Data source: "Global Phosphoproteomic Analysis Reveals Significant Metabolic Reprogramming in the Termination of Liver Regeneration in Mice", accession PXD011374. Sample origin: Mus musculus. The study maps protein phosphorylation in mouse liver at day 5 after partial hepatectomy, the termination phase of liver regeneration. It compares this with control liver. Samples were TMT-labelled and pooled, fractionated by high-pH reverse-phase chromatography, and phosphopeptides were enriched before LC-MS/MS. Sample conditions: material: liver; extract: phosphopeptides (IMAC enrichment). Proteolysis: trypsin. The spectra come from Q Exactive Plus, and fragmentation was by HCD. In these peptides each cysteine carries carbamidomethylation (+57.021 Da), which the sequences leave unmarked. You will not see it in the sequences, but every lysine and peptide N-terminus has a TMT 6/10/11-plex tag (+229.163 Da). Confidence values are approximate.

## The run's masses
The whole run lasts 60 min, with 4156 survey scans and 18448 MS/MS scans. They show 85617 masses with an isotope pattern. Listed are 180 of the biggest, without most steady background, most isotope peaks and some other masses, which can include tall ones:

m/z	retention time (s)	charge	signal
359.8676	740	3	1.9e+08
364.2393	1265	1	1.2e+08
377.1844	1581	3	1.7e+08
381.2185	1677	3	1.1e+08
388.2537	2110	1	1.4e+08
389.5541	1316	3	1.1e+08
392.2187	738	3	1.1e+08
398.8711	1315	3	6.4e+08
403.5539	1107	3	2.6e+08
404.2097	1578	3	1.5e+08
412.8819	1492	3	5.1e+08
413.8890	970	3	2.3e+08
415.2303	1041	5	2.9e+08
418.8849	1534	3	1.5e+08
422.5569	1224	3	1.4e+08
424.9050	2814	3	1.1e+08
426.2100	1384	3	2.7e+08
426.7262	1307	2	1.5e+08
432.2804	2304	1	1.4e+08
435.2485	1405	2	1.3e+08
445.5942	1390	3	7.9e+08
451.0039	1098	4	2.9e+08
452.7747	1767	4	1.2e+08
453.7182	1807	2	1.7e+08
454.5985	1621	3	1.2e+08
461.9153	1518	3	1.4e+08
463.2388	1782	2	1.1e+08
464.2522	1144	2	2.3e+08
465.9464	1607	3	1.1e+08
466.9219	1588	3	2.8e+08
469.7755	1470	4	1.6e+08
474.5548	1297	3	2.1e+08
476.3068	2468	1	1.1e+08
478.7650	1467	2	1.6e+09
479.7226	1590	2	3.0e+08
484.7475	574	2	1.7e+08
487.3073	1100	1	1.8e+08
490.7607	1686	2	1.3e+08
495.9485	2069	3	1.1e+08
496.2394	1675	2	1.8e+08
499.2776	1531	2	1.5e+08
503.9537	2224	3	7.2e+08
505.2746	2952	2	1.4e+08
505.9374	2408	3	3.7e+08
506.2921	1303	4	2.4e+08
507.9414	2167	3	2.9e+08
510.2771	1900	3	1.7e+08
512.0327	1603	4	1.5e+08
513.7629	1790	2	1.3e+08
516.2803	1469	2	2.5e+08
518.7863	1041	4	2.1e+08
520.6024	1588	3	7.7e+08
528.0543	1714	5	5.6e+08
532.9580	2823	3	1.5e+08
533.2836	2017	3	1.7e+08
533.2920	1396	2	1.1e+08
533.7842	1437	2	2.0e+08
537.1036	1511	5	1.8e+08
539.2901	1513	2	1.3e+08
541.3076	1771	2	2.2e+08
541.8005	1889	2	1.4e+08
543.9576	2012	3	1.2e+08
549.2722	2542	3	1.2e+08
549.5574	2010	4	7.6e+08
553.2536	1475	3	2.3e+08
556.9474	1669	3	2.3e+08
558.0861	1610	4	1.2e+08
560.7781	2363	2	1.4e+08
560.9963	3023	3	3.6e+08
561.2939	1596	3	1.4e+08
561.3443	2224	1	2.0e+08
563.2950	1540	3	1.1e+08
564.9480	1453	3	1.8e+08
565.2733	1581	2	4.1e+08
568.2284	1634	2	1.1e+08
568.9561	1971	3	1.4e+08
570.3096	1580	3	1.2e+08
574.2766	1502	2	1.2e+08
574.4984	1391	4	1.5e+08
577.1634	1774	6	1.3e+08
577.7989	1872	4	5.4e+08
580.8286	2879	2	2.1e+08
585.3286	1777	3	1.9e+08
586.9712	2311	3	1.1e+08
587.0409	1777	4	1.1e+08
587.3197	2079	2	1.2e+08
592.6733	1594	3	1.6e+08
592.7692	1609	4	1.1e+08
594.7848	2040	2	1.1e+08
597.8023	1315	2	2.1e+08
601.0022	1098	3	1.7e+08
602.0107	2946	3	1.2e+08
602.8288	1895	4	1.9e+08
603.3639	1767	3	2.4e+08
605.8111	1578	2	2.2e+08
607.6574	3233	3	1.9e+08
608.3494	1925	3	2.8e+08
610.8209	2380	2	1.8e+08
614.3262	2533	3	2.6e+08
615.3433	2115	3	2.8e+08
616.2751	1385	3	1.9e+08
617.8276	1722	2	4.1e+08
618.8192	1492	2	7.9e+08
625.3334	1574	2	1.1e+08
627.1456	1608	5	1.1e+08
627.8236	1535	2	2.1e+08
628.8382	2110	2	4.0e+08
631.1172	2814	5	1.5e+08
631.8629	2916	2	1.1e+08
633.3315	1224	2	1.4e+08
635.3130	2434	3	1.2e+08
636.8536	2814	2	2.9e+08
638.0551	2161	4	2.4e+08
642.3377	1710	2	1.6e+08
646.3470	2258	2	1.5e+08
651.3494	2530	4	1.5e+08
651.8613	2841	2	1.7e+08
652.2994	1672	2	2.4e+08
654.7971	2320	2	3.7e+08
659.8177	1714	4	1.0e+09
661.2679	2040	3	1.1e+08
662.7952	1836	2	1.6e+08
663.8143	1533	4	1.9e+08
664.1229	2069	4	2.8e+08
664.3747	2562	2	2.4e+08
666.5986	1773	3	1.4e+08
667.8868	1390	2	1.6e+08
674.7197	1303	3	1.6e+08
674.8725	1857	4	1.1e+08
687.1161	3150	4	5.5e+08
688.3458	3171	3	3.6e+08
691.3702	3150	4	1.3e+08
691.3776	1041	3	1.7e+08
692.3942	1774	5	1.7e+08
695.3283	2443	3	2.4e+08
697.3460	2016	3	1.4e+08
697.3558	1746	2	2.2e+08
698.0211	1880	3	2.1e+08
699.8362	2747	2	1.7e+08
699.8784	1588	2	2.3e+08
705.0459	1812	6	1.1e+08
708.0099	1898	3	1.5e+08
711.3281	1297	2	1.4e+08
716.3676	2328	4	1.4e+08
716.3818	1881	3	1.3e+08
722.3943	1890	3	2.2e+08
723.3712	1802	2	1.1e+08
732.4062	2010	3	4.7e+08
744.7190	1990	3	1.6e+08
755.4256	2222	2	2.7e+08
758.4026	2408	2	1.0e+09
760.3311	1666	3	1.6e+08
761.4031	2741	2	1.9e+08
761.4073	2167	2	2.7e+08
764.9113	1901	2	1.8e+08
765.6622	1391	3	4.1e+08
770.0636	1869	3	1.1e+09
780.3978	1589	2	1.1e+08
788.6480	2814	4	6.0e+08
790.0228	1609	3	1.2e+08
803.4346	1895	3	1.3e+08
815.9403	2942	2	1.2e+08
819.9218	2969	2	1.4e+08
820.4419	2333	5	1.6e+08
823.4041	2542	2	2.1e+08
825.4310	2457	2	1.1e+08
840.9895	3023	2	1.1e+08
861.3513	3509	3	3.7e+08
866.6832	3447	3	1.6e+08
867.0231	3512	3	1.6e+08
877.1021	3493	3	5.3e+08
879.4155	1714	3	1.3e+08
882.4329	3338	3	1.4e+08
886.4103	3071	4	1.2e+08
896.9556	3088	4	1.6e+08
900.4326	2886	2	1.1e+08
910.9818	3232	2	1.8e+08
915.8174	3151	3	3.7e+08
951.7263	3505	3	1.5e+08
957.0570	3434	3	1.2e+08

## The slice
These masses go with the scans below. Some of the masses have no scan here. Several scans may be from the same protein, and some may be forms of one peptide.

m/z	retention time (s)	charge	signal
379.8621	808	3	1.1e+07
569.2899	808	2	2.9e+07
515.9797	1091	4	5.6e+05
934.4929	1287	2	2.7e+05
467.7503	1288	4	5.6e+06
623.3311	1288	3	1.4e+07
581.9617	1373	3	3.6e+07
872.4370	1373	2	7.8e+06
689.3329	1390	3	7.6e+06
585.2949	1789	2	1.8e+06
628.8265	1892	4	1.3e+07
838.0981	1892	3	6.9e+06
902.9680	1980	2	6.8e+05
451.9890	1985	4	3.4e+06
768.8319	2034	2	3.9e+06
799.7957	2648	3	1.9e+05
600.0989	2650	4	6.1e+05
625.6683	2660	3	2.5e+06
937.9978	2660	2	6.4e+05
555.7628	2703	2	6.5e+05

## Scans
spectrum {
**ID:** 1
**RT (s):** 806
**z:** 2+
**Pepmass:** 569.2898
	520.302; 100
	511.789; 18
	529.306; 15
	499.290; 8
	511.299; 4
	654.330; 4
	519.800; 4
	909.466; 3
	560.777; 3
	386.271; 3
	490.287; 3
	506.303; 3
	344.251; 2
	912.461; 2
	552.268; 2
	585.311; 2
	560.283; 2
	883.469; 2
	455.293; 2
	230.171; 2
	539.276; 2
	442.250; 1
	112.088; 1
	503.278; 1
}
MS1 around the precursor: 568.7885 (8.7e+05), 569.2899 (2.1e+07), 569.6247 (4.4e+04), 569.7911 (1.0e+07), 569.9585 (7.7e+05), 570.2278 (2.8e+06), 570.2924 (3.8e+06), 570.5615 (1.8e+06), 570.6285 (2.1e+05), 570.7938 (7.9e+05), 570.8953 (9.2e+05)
Ranking:
1) RS(ph)QQGPR - 0.90
Peak identities:
585.311 y5
386.271 b1
654.330 y6-H3PO4
455.293 b2-H3PO4
520.302 precursor-H3PO4++
560.283 precursor-H2O++
560.777 precursor-NH3++
112.088 immonium R-NH3
230.171 whole tag

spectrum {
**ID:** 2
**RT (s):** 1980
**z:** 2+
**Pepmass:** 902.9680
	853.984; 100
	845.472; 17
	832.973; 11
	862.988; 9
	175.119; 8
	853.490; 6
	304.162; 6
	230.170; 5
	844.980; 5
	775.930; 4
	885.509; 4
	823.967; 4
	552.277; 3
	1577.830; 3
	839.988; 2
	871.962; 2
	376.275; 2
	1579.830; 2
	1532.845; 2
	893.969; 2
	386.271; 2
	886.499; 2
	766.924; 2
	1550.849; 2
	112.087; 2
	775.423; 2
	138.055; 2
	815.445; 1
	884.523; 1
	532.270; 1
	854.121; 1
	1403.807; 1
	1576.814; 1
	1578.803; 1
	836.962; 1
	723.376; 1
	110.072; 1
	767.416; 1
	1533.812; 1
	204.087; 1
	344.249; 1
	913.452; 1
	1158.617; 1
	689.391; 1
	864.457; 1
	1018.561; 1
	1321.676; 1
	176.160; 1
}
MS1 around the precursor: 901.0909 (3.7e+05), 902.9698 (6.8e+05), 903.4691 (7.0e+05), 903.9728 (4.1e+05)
Ranking:
1) RSFS(ph)KEVEER - 0.55
2) RS(ph)FSKEVEER - 0.45
Too few site-determining ions to place the modification firmly.
Peak identities for the first candidate:
175.119 y1
304.162 y2
532.270 y4
386.271 b1
689.391 b4-H3PO4
1403.807 b8-H3PO4
1532.845 b9-H3PO4
766.924 b9-H3PO4++
853.984 precursor-H3PO4++
893.969 precursor-H2O++
112.087 immonium R-NH3
230.170 whole tag

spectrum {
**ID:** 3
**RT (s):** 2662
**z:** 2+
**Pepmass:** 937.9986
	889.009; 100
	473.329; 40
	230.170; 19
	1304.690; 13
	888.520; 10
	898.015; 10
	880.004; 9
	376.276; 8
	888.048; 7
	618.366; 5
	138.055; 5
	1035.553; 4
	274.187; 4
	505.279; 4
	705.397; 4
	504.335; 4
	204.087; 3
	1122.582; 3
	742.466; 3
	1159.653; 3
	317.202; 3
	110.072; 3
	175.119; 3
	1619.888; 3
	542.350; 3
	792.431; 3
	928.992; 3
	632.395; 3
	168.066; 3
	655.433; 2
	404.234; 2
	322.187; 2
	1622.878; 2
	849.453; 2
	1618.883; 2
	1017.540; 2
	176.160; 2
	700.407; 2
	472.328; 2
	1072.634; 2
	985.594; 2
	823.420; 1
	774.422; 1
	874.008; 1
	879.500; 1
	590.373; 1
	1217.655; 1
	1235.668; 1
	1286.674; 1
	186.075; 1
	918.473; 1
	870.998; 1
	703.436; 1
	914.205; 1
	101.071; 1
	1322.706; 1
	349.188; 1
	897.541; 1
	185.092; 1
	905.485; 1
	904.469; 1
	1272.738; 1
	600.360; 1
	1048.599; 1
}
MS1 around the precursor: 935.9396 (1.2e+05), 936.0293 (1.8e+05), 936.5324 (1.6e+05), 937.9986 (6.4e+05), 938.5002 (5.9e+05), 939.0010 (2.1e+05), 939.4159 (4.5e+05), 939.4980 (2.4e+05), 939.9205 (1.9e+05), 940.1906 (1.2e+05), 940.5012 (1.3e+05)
Ranking:
1) SSTLSSGSVSLS(ph)PK - 0.99
Peak identities:
376.276 y1
473.329 y2
317.202 b1
404.234 b2
505.279 b3
618.366 b4
705.397 b5
792.431 b6
849.453 b7
1035.553 b9
1122.582 b10
1235.668 b11
542.350 y3-H3PO4
655.433 y4-H3PO4
742.466 y5-H3PO4
823.420 y5-NH3
985.594 y8-H3PO4
1159.653 y10-H3PO4
1272.738 y11-H3PO4
600.360 b4-H2O
774.422 b6-H2O
918.473 b8-H2O
1017.540 b9-H2O
1217.655 b11-H2O
1304.690 b12-H3PO4
590.373 a4
889.009 precursor-H3PO4++
928.992 precursor-H2O++
230.170 whole tag

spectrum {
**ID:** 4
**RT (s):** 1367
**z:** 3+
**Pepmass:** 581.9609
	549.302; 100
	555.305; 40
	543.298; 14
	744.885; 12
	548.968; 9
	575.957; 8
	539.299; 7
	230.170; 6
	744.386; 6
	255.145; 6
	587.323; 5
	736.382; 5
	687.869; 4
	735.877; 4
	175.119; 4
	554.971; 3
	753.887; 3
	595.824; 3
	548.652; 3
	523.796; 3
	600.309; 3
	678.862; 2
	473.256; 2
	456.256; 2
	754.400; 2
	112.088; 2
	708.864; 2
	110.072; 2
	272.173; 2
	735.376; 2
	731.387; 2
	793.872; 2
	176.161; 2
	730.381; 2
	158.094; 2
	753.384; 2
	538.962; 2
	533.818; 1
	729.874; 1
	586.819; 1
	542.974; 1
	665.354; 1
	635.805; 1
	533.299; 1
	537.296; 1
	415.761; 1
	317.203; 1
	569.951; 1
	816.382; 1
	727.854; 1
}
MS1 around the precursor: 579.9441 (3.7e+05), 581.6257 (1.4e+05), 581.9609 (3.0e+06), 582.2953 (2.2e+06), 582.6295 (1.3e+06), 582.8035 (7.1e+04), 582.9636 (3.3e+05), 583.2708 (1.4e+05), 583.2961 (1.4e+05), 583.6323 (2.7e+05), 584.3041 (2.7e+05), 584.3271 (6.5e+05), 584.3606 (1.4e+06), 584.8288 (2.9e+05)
Ranking:
1) SSS(ph)KSEGSPSPR - 0.50
2) SS(ph)SKSEGSPSPR - 0.45
Too few site-determining ions to place the modification firmly.
Peak identities for the first candidate:
175.119 y1
272.173 y2
456.256 y4
600.309 y6
816.382 y8
587.323 y9++
317.203 b1
158.094 y1-NH3
255.145 y2-NH3
665.354 y11-H3PO4++
473.256 b3-H3PO4
415.761 b4-H3PO4++
523.796 b6-H3PO4++
595.824 b8-H3PO4++
635.805 b8-H2O++
687.869 b10-H3PO4++
727.854 b10-H2O++
736.382 b11-H3PO4++
549.302 precursor-H3PO4+++
575.957 precursor-H2O+++
112.088 immonium R-NH3
230.170 whole tag

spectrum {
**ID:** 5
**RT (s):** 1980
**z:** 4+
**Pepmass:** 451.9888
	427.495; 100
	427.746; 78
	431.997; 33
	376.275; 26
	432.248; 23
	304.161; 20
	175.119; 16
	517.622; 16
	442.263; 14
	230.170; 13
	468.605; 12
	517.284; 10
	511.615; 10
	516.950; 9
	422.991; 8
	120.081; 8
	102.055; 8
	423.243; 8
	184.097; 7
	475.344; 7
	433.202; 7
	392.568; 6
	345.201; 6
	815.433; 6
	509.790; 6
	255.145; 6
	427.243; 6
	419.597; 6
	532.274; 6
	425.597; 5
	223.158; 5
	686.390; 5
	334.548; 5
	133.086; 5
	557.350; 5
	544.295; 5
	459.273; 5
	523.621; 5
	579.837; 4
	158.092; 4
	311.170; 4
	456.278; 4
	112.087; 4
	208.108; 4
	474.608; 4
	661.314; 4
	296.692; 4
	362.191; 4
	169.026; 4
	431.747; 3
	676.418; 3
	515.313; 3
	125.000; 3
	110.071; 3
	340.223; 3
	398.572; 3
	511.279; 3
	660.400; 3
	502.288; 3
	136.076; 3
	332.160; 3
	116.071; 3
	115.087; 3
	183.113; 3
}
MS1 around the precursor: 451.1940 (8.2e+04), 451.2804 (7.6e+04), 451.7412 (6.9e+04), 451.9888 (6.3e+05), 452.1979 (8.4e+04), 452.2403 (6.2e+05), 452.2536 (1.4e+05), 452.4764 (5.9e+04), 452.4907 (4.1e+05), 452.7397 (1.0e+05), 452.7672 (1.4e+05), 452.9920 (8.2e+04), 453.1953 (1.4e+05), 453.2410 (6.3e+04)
Ranking:
1) RSFS(ph)KEVEER - 0.90
2) RS(ph)FSKEVEER - 0.10
Too few site-determining ions to place the modification firmly.
Peak identities for the first candidate:
175.119 y1
304.161 y2
433.202 y3
532.274 y4
661.314 y5
509.790 y6++
158.092 y1-NH3
544.295 y7-H3PO4++
456.278 b2-NH3
345.201 b4-H3PO4++
427.495 precursor-H3PO4++++
102.055 immonium E
112.087 immonium R-NH3
120.081 immonium F
230.170 whole tag
427.746 precursor-H3PO4++++ 13C

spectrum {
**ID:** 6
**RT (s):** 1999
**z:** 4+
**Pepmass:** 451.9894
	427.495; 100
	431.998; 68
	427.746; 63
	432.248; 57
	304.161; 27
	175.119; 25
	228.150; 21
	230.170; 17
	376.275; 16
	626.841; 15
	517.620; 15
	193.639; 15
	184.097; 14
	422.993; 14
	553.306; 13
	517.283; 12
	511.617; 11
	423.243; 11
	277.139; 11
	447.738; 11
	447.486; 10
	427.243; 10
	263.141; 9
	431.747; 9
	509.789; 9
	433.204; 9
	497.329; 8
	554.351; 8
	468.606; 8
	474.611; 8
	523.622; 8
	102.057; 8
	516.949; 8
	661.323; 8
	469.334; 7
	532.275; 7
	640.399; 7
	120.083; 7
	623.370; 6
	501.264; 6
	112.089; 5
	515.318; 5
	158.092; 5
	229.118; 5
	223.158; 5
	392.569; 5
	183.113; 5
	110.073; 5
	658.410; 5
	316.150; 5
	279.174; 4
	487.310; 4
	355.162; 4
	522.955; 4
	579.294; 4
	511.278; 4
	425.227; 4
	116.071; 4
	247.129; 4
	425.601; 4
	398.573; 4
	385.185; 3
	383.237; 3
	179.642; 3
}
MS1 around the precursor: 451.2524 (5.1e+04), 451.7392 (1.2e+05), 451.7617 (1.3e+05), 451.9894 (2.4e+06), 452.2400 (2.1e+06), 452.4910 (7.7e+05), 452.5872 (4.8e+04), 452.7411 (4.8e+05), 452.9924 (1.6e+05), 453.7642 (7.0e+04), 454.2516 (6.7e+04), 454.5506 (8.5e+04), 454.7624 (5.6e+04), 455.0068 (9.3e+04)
Same precursor as scan 5 and at about the same time. A modification may sit on another residue here, which would move the fragments between the two sites. Shared peaks include scan 5's y1, y2, y3, y4 and y6++.
Ranking:
1) RS(ph)FSKEVEER - 0.98
Peak identities:
175.119 y1
304.161 y2
433.204 y3
532.275 y4
509.789 y6++
553.306 y7++
626.841 y8++
193.639 b1++
277.139 b2++
425.227 b6+++
501.264 b8+++
158.092 y1-NH3
228.150 b2-H3PO4++
385.185 b4-H2O++
427.495 precursor-H3PO4++++
447.486 precursor-H2O++++
120.083 immonium F
230.170 whole tag
427.746 precursor-H3PO4++++ 13C
447.738 precursor-H2O++++ 13C

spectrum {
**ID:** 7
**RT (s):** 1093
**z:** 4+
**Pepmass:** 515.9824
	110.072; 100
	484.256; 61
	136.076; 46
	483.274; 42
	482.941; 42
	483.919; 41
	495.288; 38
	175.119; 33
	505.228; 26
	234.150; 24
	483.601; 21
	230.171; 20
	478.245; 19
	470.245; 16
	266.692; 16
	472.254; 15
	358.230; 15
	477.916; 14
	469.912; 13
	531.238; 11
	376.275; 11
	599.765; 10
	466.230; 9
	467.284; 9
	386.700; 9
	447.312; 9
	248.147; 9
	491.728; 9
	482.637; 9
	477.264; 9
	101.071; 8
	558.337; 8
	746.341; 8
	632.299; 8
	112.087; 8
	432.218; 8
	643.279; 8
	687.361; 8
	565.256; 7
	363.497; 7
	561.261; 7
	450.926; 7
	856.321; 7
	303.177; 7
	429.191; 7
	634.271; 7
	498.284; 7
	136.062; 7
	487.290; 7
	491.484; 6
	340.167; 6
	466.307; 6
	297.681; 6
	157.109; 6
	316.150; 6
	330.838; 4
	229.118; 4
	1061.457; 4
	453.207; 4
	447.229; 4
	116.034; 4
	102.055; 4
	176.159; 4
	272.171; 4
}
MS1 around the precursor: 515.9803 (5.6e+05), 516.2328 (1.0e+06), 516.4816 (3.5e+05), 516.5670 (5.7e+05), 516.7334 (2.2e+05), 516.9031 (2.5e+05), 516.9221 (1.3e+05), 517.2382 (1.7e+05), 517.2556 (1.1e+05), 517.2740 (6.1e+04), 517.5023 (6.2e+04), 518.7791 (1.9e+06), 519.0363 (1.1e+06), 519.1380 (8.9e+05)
Ranking: none found

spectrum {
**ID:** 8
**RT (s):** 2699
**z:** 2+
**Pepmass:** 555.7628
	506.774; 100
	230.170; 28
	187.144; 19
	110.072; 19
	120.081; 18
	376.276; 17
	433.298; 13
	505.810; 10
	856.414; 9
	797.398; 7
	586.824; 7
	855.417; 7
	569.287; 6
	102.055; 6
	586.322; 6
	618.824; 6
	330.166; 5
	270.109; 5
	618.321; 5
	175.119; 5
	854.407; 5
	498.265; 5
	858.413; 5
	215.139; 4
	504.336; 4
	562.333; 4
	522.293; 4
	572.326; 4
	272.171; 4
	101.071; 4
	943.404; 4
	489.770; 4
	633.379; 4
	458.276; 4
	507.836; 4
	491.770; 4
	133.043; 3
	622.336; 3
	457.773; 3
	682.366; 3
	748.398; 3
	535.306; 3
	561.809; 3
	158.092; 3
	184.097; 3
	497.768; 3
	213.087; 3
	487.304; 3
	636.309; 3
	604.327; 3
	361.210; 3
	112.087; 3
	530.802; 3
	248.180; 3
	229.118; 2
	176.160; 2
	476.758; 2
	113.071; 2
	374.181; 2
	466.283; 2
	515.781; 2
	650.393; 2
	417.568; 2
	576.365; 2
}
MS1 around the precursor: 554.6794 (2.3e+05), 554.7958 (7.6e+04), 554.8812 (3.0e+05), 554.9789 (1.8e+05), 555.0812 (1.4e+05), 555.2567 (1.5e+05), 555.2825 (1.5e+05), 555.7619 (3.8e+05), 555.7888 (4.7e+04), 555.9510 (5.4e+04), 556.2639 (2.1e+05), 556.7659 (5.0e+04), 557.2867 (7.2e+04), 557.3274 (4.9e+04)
Ranking:
1) FASSFS(ph)R - 0.65
2) FASS(ph)FSR - 0.30
Too few site-determining ions to place the modification firmly.
Peak identities for the first candidate:
175.119 y1
535.306 b3
622.336 b4
158.092 y1-NH3
636.309 y6-H3PO4
604.327 b4-H2O
506.774 precursor-H3PO4++
112.087 immonium R-NH3
120.081 immonium F
230.170 whole tag

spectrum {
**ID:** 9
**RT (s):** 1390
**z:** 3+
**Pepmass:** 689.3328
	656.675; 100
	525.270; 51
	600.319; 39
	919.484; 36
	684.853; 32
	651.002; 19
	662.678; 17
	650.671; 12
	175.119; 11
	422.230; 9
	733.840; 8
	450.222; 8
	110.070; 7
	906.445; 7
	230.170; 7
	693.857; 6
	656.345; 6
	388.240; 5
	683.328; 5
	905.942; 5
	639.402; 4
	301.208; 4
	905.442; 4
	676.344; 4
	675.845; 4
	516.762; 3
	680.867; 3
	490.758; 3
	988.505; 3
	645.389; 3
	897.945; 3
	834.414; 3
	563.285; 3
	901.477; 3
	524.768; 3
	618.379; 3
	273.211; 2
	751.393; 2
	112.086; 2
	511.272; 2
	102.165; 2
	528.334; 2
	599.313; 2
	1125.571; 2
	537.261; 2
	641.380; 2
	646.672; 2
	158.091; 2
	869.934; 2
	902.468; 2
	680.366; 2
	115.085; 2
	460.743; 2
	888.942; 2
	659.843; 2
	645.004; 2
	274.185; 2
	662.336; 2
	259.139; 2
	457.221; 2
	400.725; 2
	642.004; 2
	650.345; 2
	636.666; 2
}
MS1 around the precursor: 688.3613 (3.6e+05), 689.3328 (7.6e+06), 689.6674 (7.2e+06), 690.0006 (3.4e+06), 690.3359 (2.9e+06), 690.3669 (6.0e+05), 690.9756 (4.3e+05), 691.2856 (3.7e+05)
Ranking:
1) ASPDSRHS(ph)PATISSSTR - 0.99
Peak identities:
175.119 y1
537.261 y5
650.345 y6
751.393 y7
919.484 y9
733.840 y13++
301.208 b1
388.240 b2
600.319 b4
422.230 b6++
490.758 b7++
158.091 y1-NH3
259.139 y2-NH3
901.477 y9-H2O
988.505 y10-H3PO4
1125.571 y11-H3PO4
563.285 y11-H3PO4++
684.853 y13-H3PO4++
834.414 y16-H3PO4++
525.270 b8-H3PO4++
659.843 b11-H3PO4++
273.211 a1
656.675 precursor-H3PO4+++
683.328 precursor-H2O+++
110.070 immonium H
112.086 immonium R-NH3
230.170 whole tag

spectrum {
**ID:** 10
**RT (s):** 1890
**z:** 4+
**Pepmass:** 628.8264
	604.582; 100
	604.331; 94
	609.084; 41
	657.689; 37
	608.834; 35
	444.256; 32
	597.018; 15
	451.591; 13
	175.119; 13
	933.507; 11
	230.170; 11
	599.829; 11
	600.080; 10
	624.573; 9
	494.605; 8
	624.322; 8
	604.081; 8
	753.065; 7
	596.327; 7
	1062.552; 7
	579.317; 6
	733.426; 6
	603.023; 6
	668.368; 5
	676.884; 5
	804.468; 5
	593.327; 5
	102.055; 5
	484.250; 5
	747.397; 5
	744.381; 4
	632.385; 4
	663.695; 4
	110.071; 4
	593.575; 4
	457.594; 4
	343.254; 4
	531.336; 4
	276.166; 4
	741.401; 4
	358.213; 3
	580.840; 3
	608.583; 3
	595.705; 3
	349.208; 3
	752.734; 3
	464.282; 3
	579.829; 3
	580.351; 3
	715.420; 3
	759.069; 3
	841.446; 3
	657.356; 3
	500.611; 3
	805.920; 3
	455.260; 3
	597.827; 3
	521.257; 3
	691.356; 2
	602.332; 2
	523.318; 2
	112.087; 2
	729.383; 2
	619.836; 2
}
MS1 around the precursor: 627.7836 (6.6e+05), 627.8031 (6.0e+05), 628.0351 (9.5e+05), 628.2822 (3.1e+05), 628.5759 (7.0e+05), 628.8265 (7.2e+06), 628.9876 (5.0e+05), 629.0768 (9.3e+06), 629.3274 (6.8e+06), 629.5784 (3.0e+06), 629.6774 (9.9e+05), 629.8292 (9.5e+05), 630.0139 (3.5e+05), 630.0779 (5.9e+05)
Ranking:
1) ISTTTAEEPGRDKGS(ph)PATR - 0.99
Peak identities:
175.119 y1
276.166 y2
444.256 y4
484.250 y11+++
343.254 b1
531.336 b3
632.385 b4
733.426 b5
804.468 b6
933.507 b7
1062.552 b8
744.381 b12++
464.282 y7-H3PO4++
676.884 y11-H3PO4++
741.401 y12-H3PO4++
805.920 y13-H3PO4++
841.446 y14-H3PO4++
715.420 b5-H2O
604.331 precursor-H3PO4++++
624.322 precursor-H2O++++
624.573 precursor-NH3++++
102.055 immonium E
112.087 immonium R-NH3
230.170 whole tag
604.582 precursor-H3PO4++++ 13C

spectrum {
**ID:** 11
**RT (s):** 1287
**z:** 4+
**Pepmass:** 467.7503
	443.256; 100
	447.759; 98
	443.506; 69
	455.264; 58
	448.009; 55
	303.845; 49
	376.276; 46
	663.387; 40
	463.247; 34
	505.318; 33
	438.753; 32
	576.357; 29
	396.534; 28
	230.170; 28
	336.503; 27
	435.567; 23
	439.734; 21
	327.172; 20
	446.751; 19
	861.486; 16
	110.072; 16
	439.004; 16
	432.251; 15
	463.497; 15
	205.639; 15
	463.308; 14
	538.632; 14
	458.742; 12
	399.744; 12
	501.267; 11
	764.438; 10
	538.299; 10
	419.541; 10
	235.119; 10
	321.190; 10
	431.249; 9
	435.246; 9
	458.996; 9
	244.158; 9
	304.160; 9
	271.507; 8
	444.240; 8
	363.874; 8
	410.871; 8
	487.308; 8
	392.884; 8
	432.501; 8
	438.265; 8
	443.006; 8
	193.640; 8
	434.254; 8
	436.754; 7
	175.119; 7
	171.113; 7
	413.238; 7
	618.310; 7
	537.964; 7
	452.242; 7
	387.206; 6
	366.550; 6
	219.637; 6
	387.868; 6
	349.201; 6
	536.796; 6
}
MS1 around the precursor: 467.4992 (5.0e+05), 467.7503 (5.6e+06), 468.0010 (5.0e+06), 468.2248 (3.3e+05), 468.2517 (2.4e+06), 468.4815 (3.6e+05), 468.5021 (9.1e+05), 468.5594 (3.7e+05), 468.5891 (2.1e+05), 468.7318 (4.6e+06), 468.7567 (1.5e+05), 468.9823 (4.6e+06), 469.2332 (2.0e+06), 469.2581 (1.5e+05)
Ranking:
1) RPSNRS(ph)PTSAEK - 0.95
2) RPS(ph)NRSPTSAEK - 0.05
Too few site-determining ions to place the modification firmly.
Peak identities for the first candidate:
376.276 y1
505.318 y2
576.357 y3
663.387 y4
764.438 y5
861.486 y6
431.249 y6++
193.640 b1++
336.503 b6+++
487.308 y2-H2O
244.158 y2-H2O++
455.264 b6-H3PO4++
443.256 precursor-H3PO4++++
463.247 precursor-H2O++++
463.497 precursor-NH3++++
230.170 whole tag
443.506 precursor-H3PO4++++ 13C

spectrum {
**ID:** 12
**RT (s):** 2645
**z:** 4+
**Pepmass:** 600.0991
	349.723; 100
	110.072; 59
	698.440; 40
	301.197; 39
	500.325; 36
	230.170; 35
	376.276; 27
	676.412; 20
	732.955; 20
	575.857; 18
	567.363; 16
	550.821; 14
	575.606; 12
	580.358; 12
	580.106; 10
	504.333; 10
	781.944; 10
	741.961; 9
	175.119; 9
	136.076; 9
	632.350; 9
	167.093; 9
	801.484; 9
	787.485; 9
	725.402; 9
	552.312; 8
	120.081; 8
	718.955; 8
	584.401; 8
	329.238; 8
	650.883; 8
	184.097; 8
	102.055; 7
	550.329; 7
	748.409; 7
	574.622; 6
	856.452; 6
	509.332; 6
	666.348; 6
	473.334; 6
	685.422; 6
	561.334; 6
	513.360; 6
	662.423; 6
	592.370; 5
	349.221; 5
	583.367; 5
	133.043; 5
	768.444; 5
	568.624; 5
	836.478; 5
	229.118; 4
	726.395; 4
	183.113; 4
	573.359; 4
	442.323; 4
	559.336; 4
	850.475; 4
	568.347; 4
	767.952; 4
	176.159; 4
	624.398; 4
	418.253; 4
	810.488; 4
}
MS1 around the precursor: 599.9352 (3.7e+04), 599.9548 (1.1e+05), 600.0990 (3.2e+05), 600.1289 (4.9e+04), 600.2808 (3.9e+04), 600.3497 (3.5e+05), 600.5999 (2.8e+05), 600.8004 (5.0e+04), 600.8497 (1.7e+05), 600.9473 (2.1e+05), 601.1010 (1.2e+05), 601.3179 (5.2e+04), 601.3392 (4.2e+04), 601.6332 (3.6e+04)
Ranking:
1) VLMKS(ph)PSPALHPPQK - 0.95
Peak identities:
376.276 y1
504.333 y2
301.197 y3++
698.440 y4
349.723 y4++
418.253 y5++
650.883 y10++
329.238 b1
442.323 b2
573.359 b3
725.402 b9++
781.944 b10++
850.475 b11++
550.329 y8-NH3++
500.325 b5-H3PO4++
592.370 b7-H3PO4++
632.350 b7-H2O++
676.412 b9-H3PO4++
732.955 b10-H3PO4++
801.484 b11-H3PO4++
575.606 precursor-H3PO4++++
110.072 immonium H
230.170 whole tag
575.857 precursor-H3PO4++++ 13C

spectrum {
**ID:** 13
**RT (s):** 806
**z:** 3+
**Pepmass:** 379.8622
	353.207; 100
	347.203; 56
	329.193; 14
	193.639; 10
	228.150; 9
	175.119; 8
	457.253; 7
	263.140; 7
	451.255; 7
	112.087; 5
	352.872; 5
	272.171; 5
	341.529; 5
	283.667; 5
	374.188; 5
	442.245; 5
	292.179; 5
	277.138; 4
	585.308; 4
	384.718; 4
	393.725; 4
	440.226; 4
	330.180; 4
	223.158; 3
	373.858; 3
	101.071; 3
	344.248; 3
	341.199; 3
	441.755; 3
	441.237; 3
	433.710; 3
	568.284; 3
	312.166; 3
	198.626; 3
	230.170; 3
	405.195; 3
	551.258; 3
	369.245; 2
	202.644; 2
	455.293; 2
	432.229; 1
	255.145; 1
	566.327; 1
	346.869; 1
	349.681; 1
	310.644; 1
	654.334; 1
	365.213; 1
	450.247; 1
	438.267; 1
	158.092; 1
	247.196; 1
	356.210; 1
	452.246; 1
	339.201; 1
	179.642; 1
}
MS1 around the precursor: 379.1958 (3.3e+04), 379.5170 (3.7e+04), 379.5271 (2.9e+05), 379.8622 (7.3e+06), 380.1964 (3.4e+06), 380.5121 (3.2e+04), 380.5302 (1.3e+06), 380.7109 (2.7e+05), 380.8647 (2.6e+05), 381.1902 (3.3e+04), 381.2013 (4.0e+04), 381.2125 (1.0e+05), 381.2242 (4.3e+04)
Ranking:
1) RS(ph)QQGPR - 0.99
Peak identities:
175.119 y1
272.171 y2
329.193 y3
457.253 y4
585.308 y5
193.639 b1++
277.138 b2++
405.195 b4++
433.710 b5++
158.092 y1-NH3
255.145 y2-NH3
312.166 y3-NH3
440.226 y4-NH3
568.284 y5-NH3
654.334 y6-H3PO4
455.293 b2-H3PO4
228.150 b2-H3PO4++
292.179 b3-H3PO4++
356.210 b4-H3PO4++
384.718 b5-H3PO4++
347.203 precursor-H3PO4+++
373.858 precursor-H2O+++
374.188 precursor-NH3+++
101.071 immonium Q
112.087 immonium R-NH3
230.170 whole tag

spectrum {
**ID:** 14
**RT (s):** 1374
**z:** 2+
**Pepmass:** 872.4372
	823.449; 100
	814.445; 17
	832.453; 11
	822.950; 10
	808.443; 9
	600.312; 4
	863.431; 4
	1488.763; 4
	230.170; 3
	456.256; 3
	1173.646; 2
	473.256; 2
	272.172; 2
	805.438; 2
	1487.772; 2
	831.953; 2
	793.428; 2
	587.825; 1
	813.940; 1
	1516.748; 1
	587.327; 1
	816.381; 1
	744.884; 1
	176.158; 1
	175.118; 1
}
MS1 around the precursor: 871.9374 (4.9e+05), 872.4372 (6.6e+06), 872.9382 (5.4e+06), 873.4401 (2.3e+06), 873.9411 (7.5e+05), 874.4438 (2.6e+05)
Ranking:
1) S(ph)SSKSEGSPSPR - 0.40
2) SSS(ph)KSEGSPSPR - 0.30
3) SS(ph)SKSEGSPSPR - 0.30
Too few site-determining ions to place the modification firmly.
Peak identities for the first candidate:
175.118 y1
272.172 y2
456.256 y4
600.312 y6
816.381 y8
1173.646 y9
587.327 y9++
473.256 b3-H3PO4
823.449 precursor-H3PO4++
863.431 precursor-H2O++
230.170 whole tag
587.825 y9++ 13C

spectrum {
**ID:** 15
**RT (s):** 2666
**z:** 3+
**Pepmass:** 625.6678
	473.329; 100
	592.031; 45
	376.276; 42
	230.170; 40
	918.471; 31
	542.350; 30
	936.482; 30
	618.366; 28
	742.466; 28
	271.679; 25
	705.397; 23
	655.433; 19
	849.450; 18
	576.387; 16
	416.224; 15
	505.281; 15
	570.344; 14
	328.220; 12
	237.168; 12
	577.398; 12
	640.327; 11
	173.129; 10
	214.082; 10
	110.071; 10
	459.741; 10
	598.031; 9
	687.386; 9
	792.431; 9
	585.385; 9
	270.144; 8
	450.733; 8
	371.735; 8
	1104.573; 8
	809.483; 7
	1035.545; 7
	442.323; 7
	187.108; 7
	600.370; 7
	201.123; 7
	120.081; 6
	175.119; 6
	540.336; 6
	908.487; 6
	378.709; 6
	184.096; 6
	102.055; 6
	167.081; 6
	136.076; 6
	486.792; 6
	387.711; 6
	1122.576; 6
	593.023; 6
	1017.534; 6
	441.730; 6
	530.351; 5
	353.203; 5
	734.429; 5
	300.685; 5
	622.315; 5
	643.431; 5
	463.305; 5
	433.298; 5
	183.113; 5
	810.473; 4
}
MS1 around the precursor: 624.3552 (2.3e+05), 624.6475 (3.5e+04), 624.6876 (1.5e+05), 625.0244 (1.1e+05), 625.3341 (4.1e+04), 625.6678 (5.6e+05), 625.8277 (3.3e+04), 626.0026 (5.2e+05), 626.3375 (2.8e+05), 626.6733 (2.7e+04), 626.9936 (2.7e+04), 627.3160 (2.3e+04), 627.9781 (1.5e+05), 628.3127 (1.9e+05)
The same neutral mass as scan 3, in a different charge state and at about the same time. The peaks in common include that scan's b4, b5, b6, b7, b9, b10, y1 and y2.
Ranking:
1) SSTLSSGSVSLS(ph)PK - 0.99
Peak identities:
376.276 y1
473.329 y2
237.168 y2++
640.327 y3
505.281 b3
618.366 b4
705.397 b5
792.431 b6
849.450 b7
936.482 b8
1035.545 b9
1122.576 b10
542.350 y3-H3PO4
622.315 y3-H2O
271.679 y3-H3PO4++
655.433 y4-H3PO4
328.220 y4-H3PO4++
742.466 y5-H3PO4
371.735 y5-H3PO4++
687.386 b5-H2O
918.471 b8-H2O
1017.534 b9-H2O
1104.573 b10-H2O
908.487 a8
173.129 int(LS-CO)
183.113 int(LS-H2O)
187.108 int(SV)
201.123 int(LS)
230.170 whole tag

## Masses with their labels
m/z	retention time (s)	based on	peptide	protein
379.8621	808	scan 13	RS(ph)QQGPR	Eif4g1
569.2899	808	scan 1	RS(ph)QQGPR	Eif4g1
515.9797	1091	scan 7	not assigned	-
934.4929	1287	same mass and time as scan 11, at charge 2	RPSNRS(ph)PTSAEK (site uncertain)	Plekhg3
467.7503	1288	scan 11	RPSNRS(ph)PTSAEK (site uncertain)	Plekhg3
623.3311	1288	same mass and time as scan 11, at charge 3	RPSNRS(ph)PTSAEK (site uncertain)	Plekhg3
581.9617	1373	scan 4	SSS(ph)KSEGSPSPR (site uncertain)	Map4k4
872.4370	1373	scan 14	S(ph)SSKSEGSPSPR (site uncertain)	Map4k4
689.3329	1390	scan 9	ASPDSRHS(ph)PATISSSTR	Tbx3
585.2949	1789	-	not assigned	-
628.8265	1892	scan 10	ISTTTAEEPGRDKGS(ph)PATR	Tbx3
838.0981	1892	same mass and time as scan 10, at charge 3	ISTTTAEEPGRDKGS(ph)PATR	Tbx3
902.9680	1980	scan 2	RSFS(ph)KEVEER (site uncertain)	Eif4g1
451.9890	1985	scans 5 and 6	RS(ph)FSKEVEER	Eif4g1
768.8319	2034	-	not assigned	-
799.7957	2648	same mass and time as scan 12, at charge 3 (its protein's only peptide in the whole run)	VLMKS(ph)PSPALHPPQK	Ythdc2 (rests on one peptide)
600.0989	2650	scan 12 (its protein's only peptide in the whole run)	VLMKS(ph)PSPALHPPQK	Ythdc2 (rests on one peptide)
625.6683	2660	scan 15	SSTLSSGSVSLS(ph)PK	Tbx3
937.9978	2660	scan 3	SSTLSSGSVSLS(ph)PK	Tbx3
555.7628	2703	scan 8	FASSFS(ph)R (site uncertain)	Plekhg3

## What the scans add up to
- Scans 1, 2, 5, 6 and 13: 2 peptides of Eukaryotic translation initiation factor 4 gamma 1 (Eif4g1, Q6NZJ6). These scans cover residues 707-713 and 1186-1195 of its 1600 residues.
- Scans 3, 9, 10 and 15: 3 peptides of T-box transcription factor TBX3 (Tbx3, P70324). These scans cover residues 393-411, 431-447 and 694-707 of its 741 residues.
- Scans 8 and 11: 2 peptides of Pleckstrin homology domain-containing family G member 3 (Plekhg3, Q4VAC9). These scans cover residues 601-612 and 728-734 of its 1341 residues.